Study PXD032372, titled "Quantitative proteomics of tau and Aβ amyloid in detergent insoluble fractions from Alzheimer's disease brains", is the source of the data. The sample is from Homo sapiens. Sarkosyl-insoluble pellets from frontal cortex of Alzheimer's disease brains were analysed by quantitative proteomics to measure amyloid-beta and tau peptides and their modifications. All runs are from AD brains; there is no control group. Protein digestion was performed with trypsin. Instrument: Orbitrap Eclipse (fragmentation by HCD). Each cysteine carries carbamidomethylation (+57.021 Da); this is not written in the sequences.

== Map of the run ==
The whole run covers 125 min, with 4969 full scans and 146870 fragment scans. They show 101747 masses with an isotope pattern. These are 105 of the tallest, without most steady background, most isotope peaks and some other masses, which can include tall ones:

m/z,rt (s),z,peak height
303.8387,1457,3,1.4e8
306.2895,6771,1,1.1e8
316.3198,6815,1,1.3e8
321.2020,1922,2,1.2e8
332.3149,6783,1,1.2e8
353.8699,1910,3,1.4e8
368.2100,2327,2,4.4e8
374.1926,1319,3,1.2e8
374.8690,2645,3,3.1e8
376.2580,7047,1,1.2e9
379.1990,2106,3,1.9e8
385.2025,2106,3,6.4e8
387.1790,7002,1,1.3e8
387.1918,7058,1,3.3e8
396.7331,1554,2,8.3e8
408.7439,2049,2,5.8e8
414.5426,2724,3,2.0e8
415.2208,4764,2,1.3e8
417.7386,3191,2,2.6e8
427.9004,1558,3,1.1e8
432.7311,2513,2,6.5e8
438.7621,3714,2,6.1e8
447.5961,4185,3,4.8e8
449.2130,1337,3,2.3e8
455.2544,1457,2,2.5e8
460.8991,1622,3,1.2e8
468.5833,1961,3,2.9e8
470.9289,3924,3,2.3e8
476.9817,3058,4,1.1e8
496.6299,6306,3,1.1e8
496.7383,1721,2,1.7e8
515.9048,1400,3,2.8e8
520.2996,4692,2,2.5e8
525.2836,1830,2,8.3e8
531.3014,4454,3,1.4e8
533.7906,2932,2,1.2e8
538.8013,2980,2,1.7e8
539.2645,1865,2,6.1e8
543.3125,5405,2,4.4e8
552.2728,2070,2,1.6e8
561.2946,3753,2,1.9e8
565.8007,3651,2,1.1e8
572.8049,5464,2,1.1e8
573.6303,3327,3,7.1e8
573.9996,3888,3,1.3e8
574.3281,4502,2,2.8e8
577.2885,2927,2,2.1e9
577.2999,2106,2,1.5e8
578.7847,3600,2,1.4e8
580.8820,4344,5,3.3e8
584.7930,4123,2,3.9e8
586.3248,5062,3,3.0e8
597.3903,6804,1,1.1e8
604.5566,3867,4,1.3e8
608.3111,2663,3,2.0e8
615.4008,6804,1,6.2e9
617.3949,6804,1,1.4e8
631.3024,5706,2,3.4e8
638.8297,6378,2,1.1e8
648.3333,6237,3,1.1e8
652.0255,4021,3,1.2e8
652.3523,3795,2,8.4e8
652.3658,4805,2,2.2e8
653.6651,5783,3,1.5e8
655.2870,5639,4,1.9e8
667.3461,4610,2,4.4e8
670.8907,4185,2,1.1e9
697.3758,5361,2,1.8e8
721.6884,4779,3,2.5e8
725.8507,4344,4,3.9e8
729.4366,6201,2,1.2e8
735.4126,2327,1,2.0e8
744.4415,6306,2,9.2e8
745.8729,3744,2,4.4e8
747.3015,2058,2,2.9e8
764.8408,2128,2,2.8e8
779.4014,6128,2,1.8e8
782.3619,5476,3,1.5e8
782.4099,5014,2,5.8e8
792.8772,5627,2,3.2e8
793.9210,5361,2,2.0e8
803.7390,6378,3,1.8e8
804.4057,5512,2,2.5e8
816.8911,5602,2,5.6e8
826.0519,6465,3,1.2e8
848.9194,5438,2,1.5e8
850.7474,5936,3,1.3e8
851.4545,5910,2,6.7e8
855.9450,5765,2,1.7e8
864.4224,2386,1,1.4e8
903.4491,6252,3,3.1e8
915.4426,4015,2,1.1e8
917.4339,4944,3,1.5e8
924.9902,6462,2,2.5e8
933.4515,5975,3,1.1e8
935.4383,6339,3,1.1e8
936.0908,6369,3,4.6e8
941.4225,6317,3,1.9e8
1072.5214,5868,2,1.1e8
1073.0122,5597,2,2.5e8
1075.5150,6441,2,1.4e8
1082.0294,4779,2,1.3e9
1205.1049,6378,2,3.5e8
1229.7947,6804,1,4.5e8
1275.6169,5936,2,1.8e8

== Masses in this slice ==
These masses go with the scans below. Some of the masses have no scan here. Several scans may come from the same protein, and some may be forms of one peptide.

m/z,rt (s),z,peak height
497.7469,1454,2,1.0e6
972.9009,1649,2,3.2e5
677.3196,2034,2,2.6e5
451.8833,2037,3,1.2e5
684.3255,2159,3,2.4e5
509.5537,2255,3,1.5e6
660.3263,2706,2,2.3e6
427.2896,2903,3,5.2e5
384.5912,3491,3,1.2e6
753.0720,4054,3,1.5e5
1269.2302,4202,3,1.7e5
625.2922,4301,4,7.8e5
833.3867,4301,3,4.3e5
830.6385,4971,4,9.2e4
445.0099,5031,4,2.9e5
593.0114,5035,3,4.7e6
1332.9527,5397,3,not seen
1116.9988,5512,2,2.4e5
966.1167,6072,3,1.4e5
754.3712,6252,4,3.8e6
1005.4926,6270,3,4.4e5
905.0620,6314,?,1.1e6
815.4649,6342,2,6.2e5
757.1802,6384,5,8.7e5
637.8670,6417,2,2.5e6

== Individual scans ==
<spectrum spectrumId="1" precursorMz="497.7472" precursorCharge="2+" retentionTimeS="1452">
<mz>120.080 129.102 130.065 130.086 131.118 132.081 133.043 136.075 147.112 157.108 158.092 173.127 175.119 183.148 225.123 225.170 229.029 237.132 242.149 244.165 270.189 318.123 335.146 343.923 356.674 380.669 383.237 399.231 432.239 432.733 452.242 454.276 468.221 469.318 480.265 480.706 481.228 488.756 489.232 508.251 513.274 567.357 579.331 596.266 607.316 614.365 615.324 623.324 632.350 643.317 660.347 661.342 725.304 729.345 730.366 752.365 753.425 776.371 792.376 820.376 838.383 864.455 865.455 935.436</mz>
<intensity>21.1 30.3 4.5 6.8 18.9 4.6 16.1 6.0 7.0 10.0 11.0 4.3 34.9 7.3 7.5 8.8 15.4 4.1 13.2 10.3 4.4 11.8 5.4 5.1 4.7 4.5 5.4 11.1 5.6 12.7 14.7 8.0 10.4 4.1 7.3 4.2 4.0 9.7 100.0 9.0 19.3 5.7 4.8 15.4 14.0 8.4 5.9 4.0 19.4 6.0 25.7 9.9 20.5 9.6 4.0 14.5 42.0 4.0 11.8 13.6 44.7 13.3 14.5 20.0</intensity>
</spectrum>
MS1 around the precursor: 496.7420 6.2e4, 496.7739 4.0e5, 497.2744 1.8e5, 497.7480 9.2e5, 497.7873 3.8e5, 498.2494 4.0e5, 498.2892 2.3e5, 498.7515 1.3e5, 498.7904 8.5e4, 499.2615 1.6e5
Best hit: RLENFCR (0.99)
What each peak is:
| m/z | ion |
|---|---|
| 120.080 | imm F |
| 133.043 | imm C(cam) |
| 157.108 | y1-H2O |
| 158.092 | y1-NH3 |
| 175.119 | y1 |
| 270.189 | b2 |
| 318.123 | y2-NH3 |
| 335.146 | y2 |
| 399.231 | b3 |
| 489.232 | precursor-NH3++ |
| 513.274 | b4 |
| 596.266 | y4 |
| 632.350 | a5 |
| 643.317 | b5-NH3 |
| 660.347 | b5 |
| 725.304 | y5 |
| 792.376 | a6 |
| 820.376 | b6 |
| 838.383 | y6 |
Probable co-eluting peptide: LQGEIAHVK, charge 2, m/z 497.79; its peaks: y1 147.112, b2 242.149, y3 383.237, y4 454.276, y5 567.357, y7 753.425

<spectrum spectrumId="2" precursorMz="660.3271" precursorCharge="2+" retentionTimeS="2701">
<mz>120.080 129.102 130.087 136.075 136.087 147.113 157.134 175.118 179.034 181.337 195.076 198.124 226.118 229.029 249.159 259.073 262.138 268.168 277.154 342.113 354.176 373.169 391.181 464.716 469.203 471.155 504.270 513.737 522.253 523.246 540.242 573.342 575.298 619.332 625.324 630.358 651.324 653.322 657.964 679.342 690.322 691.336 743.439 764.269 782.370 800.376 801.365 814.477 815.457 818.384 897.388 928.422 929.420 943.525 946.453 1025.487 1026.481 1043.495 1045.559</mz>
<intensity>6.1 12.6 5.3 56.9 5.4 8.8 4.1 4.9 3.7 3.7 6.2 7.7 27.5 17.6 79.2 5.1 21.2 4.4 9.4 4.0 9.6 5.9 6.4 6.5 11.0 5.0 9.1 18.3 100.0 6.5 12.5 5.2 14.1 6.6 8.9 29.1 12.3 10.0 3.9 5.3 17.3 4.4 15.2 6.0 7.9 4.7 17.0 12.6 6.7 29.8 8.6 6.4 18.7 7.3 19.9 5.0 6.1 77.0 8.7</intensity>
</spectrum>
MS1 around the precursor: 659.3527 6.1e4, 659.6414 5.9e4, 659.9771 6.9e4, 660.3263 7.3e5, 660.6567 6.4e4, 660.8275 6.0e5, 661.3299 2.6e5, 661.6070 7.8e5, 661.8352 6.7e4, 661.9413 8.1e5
Best hit: YIPQQDALEDK (0.99)
What each peak is:
| m/z | ion |
|---|---|
| 129.102 | y1-H2O |
| 130.087 | y1-NH3 |
| 136.075 | imm Y |
| 147.113 | y1 |
| 198.124 | internal-PQ-CO |
| 226.118 | internal-PQ |
| 249.159 | a2 |
| 262.138 | y2 |
| 277.154 | b2 |
| 354.176 | internal-PQQ |
| 373.169 | y3-H2O |
| 391.181 | y3 |
| 464.716 | y8-H2O++ |
| 469.203 | internal-PQQD |
| 504.270 | y4 |
| 513.737 | y9-NH3++ |
| 522.253 | y9++ |
| 540.242 | internal-PQQDA |
| 575.298 | y5 |
| 651.324 | precursor-H2O++ |
| 653.322 | internal-PQQDAL |
| 690.322 | y6 |
| 800.376 | y7-H2O |
| 801.365 | y7-NH3 |
| 818.384 | y7 |
| 928.422 | y8-H2O |
| 929.420 | y8-NH3 |
| 946.453 | y8 |
| 1025.487 | y9-H2O |
| 1026.481 | y9-NH3 |
| 1043.495 | y9 |

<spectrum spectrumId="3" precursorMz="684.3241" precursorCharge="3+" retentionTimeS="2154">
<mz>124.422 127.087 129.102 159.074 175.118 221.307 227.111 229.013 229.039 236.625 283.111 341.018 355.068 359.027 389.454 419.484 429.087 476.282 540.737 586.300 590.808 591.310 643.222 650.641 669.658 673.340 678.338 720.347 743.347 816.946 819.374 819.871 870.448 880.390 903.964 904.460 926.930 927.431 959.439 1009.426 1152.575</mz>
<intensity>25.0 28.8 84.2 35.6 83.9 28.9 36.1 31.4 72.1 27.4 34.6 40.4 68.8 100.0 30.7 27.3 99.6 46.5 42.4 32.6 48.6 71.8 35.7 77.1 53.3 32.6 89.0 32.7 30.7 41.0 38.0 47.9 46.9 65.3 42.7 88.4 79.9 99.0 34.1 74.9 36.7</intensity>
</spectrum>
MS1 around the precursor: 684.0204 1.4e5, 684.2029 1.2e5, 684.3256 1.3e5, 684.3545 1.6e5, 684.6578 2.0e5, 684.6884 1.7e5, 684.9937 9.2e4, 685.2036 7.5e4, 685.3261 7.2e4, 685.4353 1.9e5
Best hit: TPSKEEIEKECEDTSLR (0.99)
What each peak is:
| m/z | ion |
|---|---|
| 175.118 | y1 |
| 476.282 | y4 |
| 586.300 | b10++ |
| 591.310 | y5 |
| 650.641 | y16+++ |
| 720.347 | y6 |
| 819.374 | y13++ |
| 819.871 | y13++ 13C |
| 880.390 | y7 |
| 926.930 | y15++ |
| 927.431 | y15++ 13C |
| 1009.426 | y8 |

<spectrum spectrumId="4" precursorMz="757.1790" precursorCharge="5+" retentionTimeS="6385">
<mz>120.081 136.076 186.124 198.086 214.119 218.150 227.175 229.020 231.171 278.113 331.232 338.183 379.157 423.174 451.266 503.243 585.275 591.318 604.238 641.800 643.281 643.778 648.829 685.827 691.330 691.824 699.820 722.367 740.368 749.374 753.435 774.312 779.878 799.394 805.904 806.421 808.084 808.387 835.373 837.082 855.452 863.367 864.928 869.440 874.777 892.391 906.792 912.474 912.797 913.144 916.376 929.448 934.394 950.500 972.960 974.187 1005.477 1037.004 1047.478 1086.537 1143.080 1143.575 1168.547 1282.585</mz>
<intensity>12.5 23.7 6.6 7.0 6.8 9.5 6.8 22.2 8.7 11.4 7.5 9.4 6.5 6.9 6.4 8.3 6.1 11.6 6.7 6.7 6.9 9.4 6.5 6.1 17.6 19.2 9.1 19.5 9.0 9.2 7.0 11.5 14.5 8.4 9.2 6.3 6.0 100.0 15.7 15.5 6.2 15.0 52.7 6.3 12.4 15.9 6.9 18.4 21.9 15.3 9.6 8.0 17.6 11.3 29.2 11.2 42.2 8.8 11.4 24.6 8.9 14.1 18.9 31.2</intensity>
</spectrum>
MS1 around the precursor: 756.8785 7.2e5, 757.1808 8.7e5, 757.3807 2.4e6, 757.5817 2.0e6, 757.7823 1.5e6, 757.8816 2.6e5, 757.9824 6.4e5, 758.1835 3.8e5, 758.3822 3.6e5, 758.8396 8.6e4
Best hit: LTCNDTSAALLISHIVQSEIGDFDEALDREHLAK (0.99)
What each peak is:
| m/z | ion |
|---|---|
| 120.081 | imm F |
| 218.150 | y2 |
| 227.175 | internal-LL |
| 331.232 | y3 |
| 338.183 | internal-ISH |
| 451.266 | y4-NH3 |
| 591.318 | y10++ |
| 604.238 | b5 |
| 648.829 | y11++ |
| 722.367 | y12++ |
| 740.368 | b14-H2O++ |
| 749.374 | b14++ |
| 753.435 | y6 |
| 774.312 | b7-H2O |
| 779.878 | y13++ |
| 799.394 | y14-H2O++ |
| 805.904 | b15++ |
| 808.084 | y21+++ |
| 808.387 | y14++ |
| 837.082 | y22+++ |
| 855.452 | b16++ |
| 863.367 | b8 |
| 864.928 | y15++ |
| 874.777 | y23+++ |
| 912.474 | y24+++ |
| 916.376 | b9-H2O |
| 929.448 | y16++ |
| 934.394 | b9 |
| 972.960 | y17++ |
| 1037.004 | y18++ |
| 1047.478 | b10 |
| 1086.537 | y19++ |
| 1143.080 | y20++ |
| 1143.575 | y20++ 13C |

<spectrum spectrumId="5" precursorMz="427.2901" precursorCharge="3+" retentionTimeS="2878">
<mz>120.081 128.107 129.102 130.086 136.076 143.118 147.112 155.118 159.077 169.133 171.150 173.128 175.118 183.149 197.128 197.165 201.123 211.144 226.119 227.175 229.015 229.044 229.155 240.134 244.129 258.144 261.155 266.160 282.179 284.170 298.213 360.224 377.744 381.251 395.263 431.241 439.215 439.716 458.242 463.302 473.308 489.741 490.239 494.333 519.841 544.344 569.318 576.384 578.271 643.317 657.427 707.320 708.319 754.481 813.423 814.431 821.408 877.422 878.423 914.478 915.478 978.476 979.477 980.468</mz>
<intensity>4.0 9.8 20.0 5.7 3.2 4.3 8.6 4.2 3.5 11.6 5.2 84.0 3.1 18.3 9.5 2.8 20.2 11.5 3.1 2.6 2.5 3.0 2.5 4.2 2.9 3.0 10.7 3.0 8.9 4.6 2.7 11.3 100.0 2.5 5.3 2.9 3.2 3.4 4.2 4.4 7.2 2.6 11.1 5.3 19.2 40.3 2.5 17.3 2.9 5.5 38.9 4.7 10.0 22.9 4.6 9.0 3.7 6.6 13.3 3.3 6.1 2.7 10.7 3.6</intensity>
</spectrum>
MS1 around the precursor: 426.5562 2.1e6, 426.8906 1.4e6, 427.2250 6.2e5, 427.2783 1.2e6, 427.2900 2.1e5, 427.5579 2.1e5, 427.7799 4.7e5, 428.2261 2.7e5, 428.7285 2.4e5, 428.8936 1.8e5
Best hit: KLLIIISRPAR (0.90)
What each peak is:
| m/z | ion |
|---|---|
| 169.133 | b3-H2O++ |
| 175.118 | y1 |
| 463.302 | y8++ |
| 519.841 | y9++ |
| 569.318 | y5-NH3 |
| 576.384 | y10++ |
Probable co-eluting peptide: VPLAIVNK, charge 2, m/z 427.28; its peaks: y1 147.112, b2 197.128, y2 261.155, y3 360.224, b4 381.251, y4 473.308, b5 494.333, y5 544.344, y6 657.427, y7 754.481

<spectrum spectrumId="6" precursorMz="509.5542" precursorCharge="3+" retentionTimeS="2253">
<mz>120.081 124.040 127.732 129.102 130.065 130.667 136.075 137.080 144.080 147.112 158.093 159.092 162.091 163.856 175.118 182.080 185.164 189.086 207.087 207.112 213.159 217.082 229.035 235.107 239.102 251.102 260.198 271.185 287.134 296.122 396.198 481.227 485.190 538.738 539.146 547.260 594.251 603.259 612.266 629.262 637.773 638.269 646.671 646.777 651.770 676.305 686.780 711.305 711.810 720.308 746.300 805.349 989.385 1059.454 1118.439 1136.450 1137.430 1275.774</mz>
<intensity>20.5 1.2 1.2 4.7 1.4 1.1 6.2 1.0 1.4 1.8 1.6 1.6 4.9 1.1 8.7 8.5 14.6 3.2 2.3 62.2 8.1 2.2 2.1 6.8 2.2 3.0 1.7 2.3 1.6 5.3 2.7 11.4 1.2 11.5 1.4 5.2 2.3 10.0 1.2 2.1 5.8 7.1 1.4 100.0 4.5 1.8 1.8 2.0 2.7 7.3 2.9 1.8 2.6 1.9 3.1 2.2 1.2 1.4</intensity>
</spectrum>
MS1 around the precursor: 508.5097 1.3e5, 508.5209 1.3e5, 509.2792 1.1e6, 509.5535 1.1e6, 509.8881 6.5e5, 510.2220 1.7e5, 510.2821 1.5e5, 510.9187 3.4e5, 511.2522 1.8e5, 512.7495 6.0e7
Best hit: SFSEDREEGWER (0.99)
What each peak is:
| m/z | ion |
|---|---|
| 120.081 | imm F |
| 158.093 | y1-NH3 |
| 159.092 | imm W |
| 175.118 | y1 |
| 189.086 | internal-SE-CO |
| 207.112 | a2 |
| 217.082 | internal-SE |
| 235.107 | b2 |
| 287.134 | y2-NH3 |
| 481.227 | y7++ |
| 538.738 | y8++ |
| 547.260 | y4 |
| 594.251 | y9-H2O++ |
| 603.259 | y9++ |
| 637.773 | y10-H2O++ |
| 638.269 | y10-NH3++ |
| 646.777 | y10++ |
| 676.305 | y5 |
| 711.305 | y11-H2O++ |
| 711.810 | y11-H2O++ 13C |
| 720.308 | y11++ |
| 805.349 | y6 |
| 1059.454 | y8-NH3 |

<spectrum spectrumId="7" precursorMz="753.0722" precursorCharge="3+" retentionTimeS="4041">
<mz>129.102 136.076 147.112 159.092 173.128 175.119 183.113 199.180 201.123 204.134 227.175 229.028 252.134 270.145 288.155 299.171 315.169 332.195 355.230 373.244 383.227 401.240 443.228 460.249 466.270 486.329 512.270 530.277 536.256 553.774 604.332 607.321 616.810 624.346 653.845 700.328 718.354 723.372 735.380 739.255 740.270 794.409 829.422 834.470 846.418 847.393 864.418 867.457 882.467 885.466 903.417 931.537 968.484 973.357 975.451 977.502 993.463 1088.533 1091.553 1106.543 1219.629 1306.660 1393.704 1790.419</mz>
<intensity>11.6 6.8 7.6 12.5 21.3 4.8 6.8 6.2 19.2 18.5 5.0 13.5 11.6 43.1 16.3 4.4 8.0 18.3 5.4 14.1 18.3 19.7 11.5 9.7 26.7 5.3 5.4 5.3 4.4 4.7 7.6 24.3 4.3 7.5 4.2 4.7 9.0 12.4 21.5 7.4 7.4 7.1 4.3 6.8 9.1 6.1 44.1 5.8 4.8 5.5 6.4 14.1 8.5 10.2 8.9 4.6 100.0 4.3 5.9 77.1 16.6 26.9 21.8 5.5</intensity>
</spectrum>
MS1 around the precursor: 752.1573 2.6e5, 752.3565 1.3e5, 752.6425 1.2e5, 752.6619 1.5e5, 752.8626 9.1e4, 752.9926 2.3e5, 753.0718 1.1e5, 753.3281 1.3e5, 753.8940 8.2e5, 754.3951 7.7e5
Best hit: KSTSSIPPSPLACPPISAPPPR (0.90)
What each peak is:
| m/z | ion |
|---|---|
| 159.092 | b3++ |
| 175.119 | y1 |
| 299.171 | b3-H2O |
| 466.270 | y4 |
| 604.332 | b6 |
| 607.321 | y6-NH3 |
| 624.346 | y6 |
| 834.470 | y8 |
| 867.457 | b9-H2O |
| 885.466 | b9 |
| 931.537 | y9 |
| 1091.553 | y10 |
Probable co-eluting peptide: ISSLLEEQFQQGK, charge 2, m/z 753.89; its peaks: y1 147.112, b2 201.123, y2 204.134, b3 288.155, y3 332.195, b4 401.240, y4 460.249, y6 735.380, y7 864.418, y8 993.463, y9 1106.543, y10 1219.629, y11 1306.660

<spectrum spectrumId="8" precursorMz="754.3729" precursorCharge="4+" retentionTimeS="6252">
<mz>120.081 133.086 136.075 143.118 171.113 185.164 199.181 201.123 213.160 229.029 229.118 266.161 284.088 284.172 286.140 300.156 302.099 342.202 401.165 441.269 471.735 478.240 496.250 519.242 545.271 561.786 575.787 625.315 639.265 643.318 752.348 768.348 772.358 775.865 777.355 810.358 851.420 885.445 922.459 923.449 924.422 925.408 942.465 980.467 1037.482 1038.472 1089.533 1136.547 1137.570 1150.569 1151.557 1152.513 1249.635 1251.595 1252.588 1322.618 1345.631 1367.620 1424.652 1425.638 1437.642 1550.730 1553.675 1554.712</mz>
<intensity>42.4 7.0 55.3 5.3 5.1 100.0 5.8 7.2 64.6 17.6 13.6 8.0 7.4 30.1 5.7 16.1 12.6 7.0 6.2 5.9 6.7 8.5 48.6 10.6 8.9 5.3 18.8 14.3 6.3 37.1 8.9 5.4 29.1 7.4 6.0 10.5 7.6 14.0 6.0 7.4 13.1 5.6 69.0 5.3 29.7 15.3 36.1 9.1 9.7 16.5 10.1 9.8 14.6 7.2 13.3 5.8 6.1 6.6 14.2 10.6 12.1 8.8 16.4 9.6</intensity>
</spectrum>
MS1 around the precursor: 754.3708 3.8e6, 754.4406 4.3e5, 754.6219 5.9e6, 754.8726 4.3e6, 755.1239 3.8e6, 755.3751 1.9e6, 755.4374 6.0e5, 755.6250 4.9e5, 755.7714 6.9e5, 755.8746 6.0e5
Best hit: VLLDAVCNHLNLVEGDYFGLEFPDHK (0.99)
What each peak is:
| m/z | ion |
|---|---|
| 120.081 | imm F |
| 136.075 | imm Y |
| 143.118 | internal-AV-CO |
| 171.113 | internal-AV |
| 185.164 | a2 |
| 201.123 | internal-LD-CO |
| 213.160 | b2 |
| 229.118 | internal-LD |
| 266.161 | y2-H2O |
| 284.088 | internal-EGD-H2O |
| 284.172 | y2 |
| 286.140 | internal-DAV |
| 300.156 | internal-LDA |
| 302.099 | internal-EGD |
| 342.202 | internal-LLD |
| 401.165 | internal-VEGD |
| 441.269 | b4 |
| 471.735 | y8++ |
| 478.240 | y4-H2O |
| 496.250 | y4 |
| 545.271 | y9++ |
| 625.315 | b11++ |
| 643.318 | y5 |
| 768.348 | y13-H2O++ |
| 772.358 | y6 |
| 777.355 | y13++ |
| 885.445 | b8 |
| 942.465 | y8 |
| 1089.533 | y9 |
| 1249.635 | b11 |
| 1251.595 | b22-NH3++ |
| 1252.588 | y10 |
| 1367.620 | y11 |
| 1424.652 | y12 |
| 1553.675 | y13 |

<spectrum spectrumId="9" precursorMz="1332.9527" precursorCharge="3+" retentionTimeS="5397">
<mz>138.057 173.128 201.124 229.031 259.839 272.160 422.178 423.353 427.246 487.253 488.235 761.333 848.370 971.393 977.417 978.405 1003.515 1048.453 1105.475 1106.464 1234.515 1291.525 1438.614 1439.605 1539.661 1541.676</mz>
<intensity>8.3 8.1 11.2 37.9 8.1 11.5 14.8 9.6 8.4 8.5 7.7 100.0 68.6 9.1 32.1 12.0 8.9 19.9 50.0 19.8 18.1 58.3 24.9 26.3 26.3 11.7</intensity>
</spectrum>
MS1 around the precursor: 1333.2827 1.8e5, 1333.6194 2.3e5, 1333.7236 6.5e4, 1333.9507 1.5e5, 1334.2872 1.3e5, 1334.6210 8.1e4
Best hit: SLASQPTELNSEVLEQSQQSTSLTFGEGAESPGGQSCR (0.90)
What each peak is:
| m/z | ion |
|---|---|
| 173.128 | a2 |
| 201.124 | b2 |
| 272.160 | b3 |
| 422.178 | y3 |
| 487.253 | b5 |
| 761.333 | y7 |
| 848.370 | y8 |
| 977.417 | y9 |
| 1048.453 | y10 |
| 1105.475 | y11 |
| 1234.515 | y12 |
| 1291.525 | y13 |
| 1438.614 | y14 |
| 1539.661 | y15 |

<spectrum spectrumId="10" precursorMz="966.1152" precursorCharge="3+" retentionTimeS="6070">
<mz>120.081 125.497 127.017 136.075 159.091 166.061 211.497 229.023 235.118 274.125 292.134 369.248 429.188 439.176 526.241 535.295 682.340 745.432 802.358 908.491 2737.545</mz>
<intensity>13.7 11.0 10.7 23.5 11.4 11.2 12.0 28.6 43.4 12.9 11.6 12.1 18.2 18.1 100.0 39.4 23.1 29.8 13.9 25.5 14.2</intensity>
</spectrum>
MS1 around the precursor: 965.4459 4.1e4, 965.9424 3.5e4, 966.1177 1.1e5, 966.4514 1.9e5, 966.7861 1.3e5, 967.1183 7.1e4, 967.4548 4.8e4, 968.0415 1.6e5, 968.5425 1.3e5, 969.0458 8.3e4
Best hit: VHGQLPLYGMTIEESEDEWGVPHCL (0.90)
What each peak is:
| m/z | ion |
|---|---|
| 136.075 | imm Y |
| 159.091 | imm W |
| 235.118 | internal-PH |
| 292.134 | y2 |
| 429.188 | y3 |
| 526.241 | y4 |
| 535.295 | b5 |
| 745.432 | b7 |
| 908.491 | b8 |

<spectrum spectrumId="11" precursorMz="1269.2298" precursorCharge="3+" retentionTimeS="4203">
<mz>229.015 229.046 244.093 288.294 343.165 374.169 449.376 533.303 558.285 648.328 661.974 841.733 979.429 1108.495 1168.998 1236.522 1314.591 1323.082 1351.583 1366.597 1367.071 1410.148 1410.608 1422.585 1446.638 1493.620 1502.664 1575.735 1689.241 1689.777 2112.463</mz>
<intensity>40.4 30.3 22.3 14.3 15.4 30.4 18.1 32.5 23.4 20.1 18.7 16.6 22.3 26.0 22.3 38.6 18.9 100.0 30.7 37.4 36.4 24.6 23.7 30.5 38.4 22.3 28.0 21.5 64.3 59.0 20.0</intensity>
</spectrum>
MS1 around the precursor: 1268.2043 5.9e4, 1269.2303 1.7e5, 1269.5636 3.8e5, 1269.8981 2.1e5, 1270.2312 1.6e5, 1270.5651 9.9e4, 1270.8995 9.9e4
Best hit: SSSPAPEFLASSPPDNKSPDEATAADQESEDDLSASR (0.90)
What each peak is:
| m/z | ion |
|---|---|
| 244.093 | b3-H2O |
| 374.169 | internal-PEF |
| 533.303 | y5 |
| 648.328 | y6 |
| 979.429 | y9 |
| 1108.495 | y10 |
| 1236.522 | y11 |
| 1323.082 | y25++ |
| 1351.583 | y12 |
| 1366.597 | y26++ |
| 1422.585 | y13 |
| 1493.620 | y14 |

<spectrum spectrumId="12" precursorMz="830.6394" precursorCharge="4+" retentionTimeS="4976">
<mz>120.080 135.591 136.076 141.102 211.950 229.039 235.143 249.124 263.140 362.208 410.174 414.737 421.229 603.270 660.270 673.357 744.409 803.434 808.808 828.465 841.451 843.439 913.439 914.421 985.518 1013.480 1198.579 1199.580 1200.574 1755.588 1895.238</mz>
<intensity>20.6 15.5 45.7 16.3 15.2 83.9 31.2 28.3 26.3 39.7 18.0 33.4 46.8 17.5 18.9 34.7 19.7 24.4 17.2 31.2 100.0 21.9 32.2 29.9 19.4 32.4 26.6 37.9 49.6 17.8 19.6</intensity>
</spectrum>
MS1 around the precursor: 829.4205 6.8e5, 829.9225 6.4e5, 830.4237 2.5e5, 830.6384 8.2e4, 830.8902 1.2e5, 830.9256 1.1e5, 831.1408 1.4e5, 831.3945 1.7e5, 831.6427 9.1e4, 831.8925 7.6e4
Best hit: VYM(+15.99)GDSDVYTVHHVVWSVEDGSPAQEAGLR (0.60)
What each peak is:
| m/z | ion |
|---|---|
| 136.076 | imm Y |
| 235.143 | a2 |
| 263.140 | b2 |
| 410.174 | b3 |
| 421.229 | y8++ |
| 673.357 | y6 |
| 744.409 | y7 |
| 841.451 | y8 |
| 913.439 | y25+++ |
| 985.518 | y10 |

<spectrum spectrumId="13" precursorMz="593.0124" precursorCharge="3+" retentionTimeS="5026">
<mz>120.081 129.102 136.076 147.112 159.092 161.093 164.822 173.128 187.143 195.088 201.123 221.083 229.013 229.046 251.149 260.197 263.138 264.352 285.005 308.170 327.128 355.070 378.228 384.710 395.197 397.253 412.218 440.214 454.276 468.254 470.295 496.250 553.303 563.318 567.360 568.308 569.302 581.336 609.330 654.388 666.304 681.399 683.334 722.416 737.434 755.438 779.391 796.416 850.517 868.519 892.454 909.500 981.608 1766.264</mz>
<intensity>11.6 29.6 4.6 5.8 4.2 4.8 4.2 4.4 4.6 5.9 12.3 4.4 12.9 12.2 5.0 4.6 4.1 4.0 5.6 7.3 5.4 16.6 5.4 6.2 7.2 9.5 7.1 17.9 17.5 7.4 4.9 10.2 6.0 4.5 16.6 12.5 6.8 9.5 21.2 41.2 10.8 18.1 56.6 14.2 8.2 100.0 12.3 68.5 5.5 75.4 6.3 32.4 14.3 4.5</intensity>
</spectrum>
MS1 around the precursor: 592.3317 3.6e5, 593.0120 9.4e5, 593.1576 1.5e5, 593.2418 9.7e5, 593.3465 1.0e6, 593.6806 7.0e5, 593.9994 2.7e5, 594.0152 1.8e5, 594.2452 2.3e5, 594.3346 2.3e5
Best hit: DLKPDNLLITSLGHIK (0.99)
What each peak is:
| m/z | ion |
|---|---|
| 129.102 | y1-H2O |
| 147.112 | y1 |
| 195.088 | internal-GH |
| 201.123 | a2 |
| 251.149 | internal-HI |
| 260.197 | y2 |
| 308.170 | internal-LGH |
| 327.128 | internal-PDN |
| 378.228 | y7++ |
| 397.253 | y3 |
| 440.214 | internal-PDNL |
| 454.276 | y4 |
| 567.360 | y5 |
| 654.388 | y6 |
| 666.304 | b6-NH3 |
| 683.334 | b6 |
| 737.434 | y7-H2O |
| 755.438 | y7 |
| 779.391 | b7-NH3 |
| 796.416 | b7 |
| 850.517 | y8-H2O |
| 868.519 | y8 |
| 909.500 | b8 |
| 981.608 | y9 |

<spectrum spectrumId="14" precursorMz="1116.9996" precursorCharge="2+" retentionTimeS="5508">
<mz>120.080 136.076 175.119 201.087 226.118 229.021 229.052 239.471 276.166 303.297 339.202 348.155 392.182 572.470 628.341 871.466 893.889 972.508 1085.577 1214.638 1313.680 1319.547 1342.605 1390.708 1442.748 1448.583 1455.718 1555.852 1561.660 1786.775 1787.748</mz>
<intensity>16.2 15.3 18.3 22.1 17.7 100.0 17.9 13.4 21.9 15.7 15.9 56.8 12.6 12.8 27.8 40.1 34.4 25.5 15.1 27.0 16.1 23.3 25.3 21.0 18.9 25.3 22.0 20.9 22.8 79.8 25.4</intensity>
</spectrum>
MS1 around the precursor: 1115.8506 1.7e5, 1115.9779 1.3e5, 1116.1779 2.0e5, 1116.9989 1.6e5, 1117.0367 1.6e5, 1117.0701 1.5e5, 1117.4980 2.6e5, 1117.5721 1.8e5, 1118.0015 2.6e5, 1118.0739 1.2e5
Best hit: AEFVPQLEAEDDTSYFDTR (0.90)
What each peak is:
| m/z | ion |
|---|---|
| 120.080 | imm F |
| 136.076 | imm Y |
| 175.119 | y1 |
| 201.087 | b2 |
| 226.118 | internal-PQ |
| 276.166 | y2 |
| 339.202 | internal-PQL |
| 348.155 | b3 |
| 893.889 | y15++ |
| 1319.547 | y11 |
| 1448.583 | y12 |
| 1561.660 | y13 |
| 1786.775 | y15 |
Probable co-eluting peptide: QYLSGELEVELTPQGTLAER, charge 2, m/z 1117.07; its peaks: y8 871.466, y9 972.508, y11 1214.638, y13 1442.748

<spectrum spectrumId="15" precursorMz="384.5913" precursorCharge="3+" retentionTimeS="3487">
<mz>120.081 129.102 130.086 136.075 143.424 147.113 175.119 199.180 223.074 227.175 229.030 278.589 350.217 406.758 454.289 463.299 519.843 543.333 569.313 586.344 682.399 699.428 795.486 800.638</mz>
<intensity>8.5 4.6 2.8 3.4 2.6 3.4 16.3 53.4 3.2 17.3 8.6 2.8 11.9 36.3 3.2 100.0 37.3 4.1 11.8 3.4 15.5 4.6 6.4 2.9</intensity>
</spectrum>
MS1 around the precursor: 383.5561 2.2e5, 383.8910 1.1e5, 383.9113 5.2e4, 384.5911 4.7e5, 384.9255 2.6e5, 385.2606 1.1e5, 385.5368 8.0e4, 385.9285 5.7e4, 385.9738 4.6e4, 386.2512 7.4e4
Compared with scan 5, the neutral mass is about 128.10 Da lighter. Shared peaks include scan 5's y1, y8++ and y9++.
Best hit: LLIIISRPAR (0.99)
What each peak is:
| m/z | ion |
|---|---|
| 175.119 | y1 |
| 199.180 | a2 |
| 227.175 | b2 |
| 350.217 | y6++ |
| 406.758 | y7++ |
| 454.289 | y8-H2O++ |
| 463.299 | y8++ |
| 519.843 | y9++ |
| 569.313 | y5-NH3 |
| 586.344 | y5 |
| 682.399 | y6-NH3 |
| 699.428 | y6 |
| 795.486 | y7-NH3 |

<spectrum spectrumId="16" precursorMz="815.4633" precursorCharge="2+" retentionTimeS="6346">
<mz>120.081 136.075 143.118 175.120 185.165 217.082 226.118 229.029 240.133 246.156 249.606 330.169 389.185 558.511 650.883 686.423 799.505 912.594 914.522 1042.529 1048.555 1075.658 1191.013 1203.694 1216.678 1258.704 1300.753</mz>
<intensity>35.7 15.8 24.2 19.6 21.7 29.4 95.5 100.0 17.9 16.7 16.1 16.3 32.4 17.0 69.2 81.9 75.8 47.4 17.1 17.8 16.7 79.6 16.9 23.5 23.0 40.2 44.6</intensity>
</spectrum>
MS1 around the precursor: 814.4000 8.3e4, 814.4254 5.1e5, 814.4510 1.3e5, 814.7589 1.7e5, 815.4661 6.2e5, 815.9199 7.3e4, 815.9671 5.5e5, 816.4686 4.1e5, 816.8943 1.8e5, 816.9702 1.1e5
Best hit: TDLPQYIIGQLGLAK (0.99)
What each peak is:
| m/z | ion |
|---|---|
| 136.075 | imm Y |
| 217.082 | b2 |
| 226.118 | internal-PQ |
| 330.169 | b3 |
| 389.185 | internal-PQY |
| 650.883 | y12++ |
| 686.423 | y7 |
| 799.505 | y8 |
| 912.594 | y9 |
| 1075.658 | y10 |
| 1203.694 | y11 |
| 1300.753 | y12 |

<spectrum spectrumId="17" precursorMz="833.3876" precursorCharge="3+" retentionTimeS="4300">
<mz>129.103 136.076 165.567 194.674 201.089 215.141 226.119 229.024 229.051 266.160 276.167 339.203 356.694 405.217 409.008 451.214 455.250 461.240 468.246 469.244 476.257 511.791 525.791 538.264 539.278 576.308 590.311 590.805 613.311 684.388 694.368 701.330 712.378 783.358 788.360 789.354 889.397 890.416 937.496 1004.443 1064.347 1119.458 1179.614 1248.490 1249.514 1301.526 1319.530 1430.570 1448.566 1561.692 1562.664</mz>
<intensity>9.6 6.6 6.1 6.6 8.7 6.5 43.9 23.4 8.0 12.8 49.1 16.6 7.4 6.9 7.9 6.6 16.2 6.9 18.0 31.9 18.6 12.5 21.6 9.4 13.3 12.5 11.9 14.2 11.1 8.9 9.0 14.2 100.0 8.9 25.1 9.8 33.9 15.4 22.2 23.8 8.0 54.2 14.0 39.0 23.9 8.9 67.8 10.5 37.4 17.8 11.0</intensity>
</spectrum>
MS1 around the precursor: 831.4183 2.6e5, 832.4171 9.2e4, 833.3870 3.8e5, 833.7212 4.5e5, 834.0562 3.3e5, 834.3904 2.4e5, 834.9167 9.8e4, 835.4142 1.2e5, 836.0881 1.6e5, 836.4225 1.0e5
Relative to scan 14, the neutral mass is about 265.16 Da heavier. The peaks in common include scan 14's y2, y11, y12 and y13. Moved by the same mass: that scan's b3 to 613.311 (b5 here).
Best hit: HKAEFVPQLEAEDDTSYFDTR (0.99)
What each peak is:
| m/z | ion |
|---|---|
| 136.076 | imm Y |
| 201.089 | internal-AE |
| 226.119 | internal-PQ |
| 266.160 | b2 |
| 276.167 | y2 |
| 339.203 | internal-PQL |
| 356.694 | b6++ |
| 405.217 | b7++ |
| 468.246 | internal-PQLE |
| 469.244 | b8++ |
| 525.791 | b9++ |
| 538.264 | y4 |
| 590.311 | b10++ |
| 613.311 | b5 |
| 684.388 | a6 |
| 694.368 | b6-H2O |
| 701.330 | y5 |
| 712.378 | b6 |
| 788.360 | y6 |
| 889.397 | y7 |
| 890.416 | b16-H2O++ |
| 937.496 | b8 |
| 1004.443 | y8 |
| 1119.458 | y9 |
| 1179.614 | b10 |
| 1248.490 | y10 |
| 1301.526 | y11-H2O |
| 1319.530 | y11 |
| 1430.570 | y12-H2O |
| 1448.566 | y12 |
| 1561.692 | y13 |

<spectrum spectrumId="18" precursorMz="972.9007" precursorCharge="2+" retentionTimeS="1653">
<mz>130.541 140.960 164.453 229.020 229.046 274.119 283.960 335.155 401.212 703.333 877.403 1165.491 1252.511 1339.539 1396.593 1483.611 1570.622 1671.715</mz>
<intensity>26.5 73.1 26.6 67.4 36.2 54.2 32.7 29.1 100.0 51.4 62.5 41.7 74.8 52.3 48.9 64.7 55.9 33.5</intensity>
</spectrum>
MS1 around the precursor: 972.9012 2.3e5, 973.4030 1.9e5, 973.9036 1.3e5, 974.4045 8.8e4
Best hit: SWTSSGSSCQSSSSQPER (0.99)
What each peak is:
| m/z | ion |
|---|---|
| 274.119 | b2 |
| 401.212 | y3 |
| 703.333 | y6 |
| 877.403 | y8 |
| 1165.491 | y10 |
| 1252.511 | y11 |
| 1339.539 | y12 |
| 1396.593 | y13 |
| 1483.611 | y14 |
| 1570.622 | y15 |
| 1671.715 | y16 |

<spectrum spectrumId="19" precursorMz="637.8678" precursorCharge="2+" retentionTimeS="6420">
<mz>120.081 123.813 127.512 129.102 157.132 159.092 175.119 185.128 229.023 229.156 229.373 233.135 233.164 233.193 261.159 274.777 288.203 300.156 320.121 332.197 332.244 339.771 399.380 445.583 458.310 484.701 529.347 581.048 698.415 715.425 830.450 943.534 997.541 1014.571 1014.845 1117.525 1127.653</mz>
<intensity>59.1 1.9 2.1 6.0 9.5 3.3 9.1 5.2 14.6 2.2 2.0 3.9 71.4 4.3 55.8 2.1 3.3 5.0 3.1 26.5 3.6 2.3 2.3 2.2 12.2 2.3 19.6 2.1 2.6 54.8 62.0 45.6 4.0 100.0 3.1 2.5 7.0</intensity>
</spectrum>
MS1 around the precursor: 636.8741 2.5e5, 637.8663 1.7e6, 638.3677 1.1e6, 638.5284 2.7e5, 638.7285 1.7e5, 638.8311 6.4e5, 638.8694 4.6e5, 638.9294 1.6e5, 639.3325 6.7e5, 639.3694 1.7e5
Best hit: FLALDWAGLLR (0.99)
What each peak is:
| m/z | ion |
|---|---|
| 120.081 | imm F |
| 157.132 | internal-LA-CO |
| 159.092 | imm W |
| 175.119 | y1 |
| 185.128 | internal-LA |
| 233.164 | a2 |
| 261.159 | b2 |
| 288.203 | y2 |
| 300.156 | internal-ALD |
| 332.197 | b3 |
| 458.310 | y4 |
| 529.347 | y5 |
| 715.425 | y6 |
| 830.450 | y7 |
| 943.534 | y8 |
| 997.541 | y9-NH3 |
| 1014.571 | y9 |
| 1127.653 | y10 |

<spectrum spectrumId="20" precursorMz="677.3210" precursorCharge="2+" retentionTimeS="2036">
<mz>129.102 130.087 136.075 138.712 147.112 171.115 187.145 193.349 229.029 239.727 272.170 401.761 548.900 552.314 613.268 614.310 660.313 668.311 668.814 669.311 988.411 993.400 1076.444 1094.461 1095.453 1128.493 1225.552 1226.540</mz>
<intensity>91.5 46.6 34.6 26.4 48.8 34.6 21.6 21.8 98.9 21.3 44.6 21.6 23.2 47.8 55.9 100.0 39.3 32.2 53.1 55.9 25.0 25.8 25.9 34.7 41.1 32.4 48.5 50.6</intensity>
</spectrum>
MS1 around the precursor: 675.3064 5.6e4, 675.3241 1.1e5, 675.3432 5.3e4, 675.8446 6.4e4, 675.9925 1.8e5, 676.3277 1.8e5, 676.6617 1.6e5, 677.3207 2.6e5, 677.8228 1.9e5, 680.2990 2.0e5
Best hit: KPCESDFETIK (0.99)
What each peak is:
| m/z | ion |
|---|---|
| 129.102 | y1-H2O |
| 130.087 | y1-NH3 |
| 147.112 | y1 |
| 613.268 | y10++ |
| 668.311 | precursor-H2O++ |
| 668.814 | precursor-NH3++ |
| 669.311 | precursor-NH3++ 13C |
| 993.400 | b8 |
| 1076.444 | b9-H2O |
| 1094.461 | b9 |
| 1128.493 | y9 |
| 1225.552 | y10 |

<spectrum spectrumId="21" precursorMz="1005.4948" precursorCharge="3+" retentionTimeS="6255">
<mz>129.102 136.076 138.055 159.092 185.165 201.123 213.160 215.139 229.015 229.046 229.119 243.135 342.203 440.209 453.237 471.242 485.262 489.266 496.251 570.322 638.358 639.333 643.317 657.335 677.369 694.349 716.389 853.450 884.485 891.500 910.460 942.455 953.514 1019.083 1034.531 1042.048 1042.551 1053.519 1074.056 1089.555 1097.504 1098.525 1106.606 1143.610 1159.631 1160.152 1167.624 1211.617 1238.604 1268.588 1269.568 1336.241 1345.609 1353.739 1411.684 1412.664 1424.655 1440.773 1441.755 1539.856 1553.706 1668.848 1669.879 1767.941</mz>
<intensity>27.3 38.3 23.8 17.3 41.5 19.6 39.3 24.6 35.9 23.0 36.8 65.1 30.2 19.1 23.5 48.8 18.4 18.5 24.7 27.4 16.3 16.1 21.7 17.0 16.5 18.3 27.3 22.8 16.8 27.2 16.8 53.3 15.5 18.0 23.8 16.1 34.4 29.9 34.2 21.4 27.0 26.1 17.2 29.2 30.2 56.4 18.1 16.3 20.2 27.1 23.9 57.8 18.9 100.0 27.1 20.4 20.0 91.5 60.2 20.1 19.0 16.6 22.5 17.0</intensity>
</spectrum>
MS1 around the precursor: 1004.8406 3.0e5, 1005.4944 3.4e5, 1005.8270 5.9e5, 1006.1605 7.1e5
Same neutral mass as scan 8, at another charge and at about the same time. The peaks in common include that scan's b2, y4, y5, y8, y9, y12 and y13.
Best hit: VLLDAVCNHLNLVEGDYFGLEFPDHK (0.90)
What each peak is:
| m/z | ion |
|---|---|
| 129.102 | y1-H2O |
| 136.076 | imm Y |
| 185.165 | a2 |
| 213.160 | b2 |
| 496.251 | y4 |
| 643.317 | y5 |
| 942.455 | y8 |
| 1089.555 | y9 |
| 1424.655 | y12 |
| 1553.706 | y13 |
Probable co-eluting peptide: ELVEVSPLENAIQVVENK, charge 2, m/z 1005.54; its peaks: b2 243.135, b3 342.203, b4 471.242, y4 489.266, y12 1353.739, y13 1440.773, y16 1767.941

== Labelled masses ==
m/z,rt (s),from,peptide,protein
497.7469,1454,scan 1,RLENFCR,FARP1
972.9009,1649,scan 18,SWTSSGSSCQSSSSQPER,MAST3
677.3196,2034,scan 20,KPCESDFETIK,MAST3
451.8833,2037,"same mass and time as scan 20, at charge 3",KPCESDFETIK,MAST3
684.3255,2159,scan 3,TPSKEEIEKECEDTSLR,R3HDM2
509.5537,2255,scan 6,SFSEDREEGWER,MAST3
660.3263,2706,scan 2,YIPQQDALEDK,FARP1
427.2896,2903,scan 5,KLLIIISRPAR,MAST3 (or a close relative)
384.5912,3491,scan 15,LLIIISRPAR,MAST3 (or a close relative)
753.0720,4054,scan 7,KSTSSIPPSPLACPPISAPPPR,MAST3
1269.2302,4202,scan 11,SSSPAPEFLASSPPDNKSPDEATAADQESEDDLSASR,FARP1
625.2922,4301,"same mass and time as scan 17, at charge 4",HKAEFVPQLEAEDDTSYFDTR,MAST3
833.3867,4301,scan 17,HKAEFVPQLEAEDDTSYFDTR,MAST3
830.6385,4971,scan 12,VYM(+15.99)GDSDVYTVHHVVWSVEDGSPAQEAGLR (uncertain),"MAST3, if the peptide is right"
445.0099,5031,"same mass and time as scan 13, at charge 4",DLKPDNLLITSLGHIK,MAST3
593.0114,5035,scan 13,DLKPDNLLITSLGHIK,MAST3
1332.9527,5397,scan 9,SLASQPTELNSEVLEQSQQSTSLTFGEGAESPGGQSCR,FARP1
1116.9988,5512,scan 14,AEFVPQLEAEDDTSYFDTR,MAST3
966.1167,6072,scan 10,VHGQLPLYGMTIEESEDEWGVPHCL,FARP1
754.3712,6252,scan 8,VLLDAVCNHLNLVEGDYFGLEFPDHK,FARP1
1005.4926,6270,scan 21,VLLDAVCNHLNLVEGDYFGLEFPDHK,FARP1
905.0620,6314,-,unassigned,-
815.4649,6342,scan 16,TDLPQYIIGQLGLAK,MAST3
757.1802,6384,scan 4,LTCNDTSAALLISHIVQSEIGDFDEALDREHLAK,FARP1
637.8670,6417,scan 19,FLALDWAGLLR,MAST3

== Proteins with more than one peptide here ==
- Scans 1, 2, 4, 8, 9, 10, 11 and 21: 7 peptides of FERM, ARHGEF and pleckstrin domain-containing protein 1 (FARP1, Q9Y4F1). These scans cover residues 64-89, 149-182, 185-195, 373-410, 660-666, 801-825 and 861-897 of its 1045 residues.
- Scans 5, 6, 7, 13, 14, 15, 16, 17, 18, 19 and 20: 11 peptides of Microtubule-associated serine/threonine-protein kinase 3 (MAST3, O60307). These scans cover residues 271-281, 312-326, 361-371, 490-505, 640-671, 726-737, 754-771 and 1179-1200 of its 1309 residues. 2 of the peptides could also come from a close relative. Scan 12 may belong here too.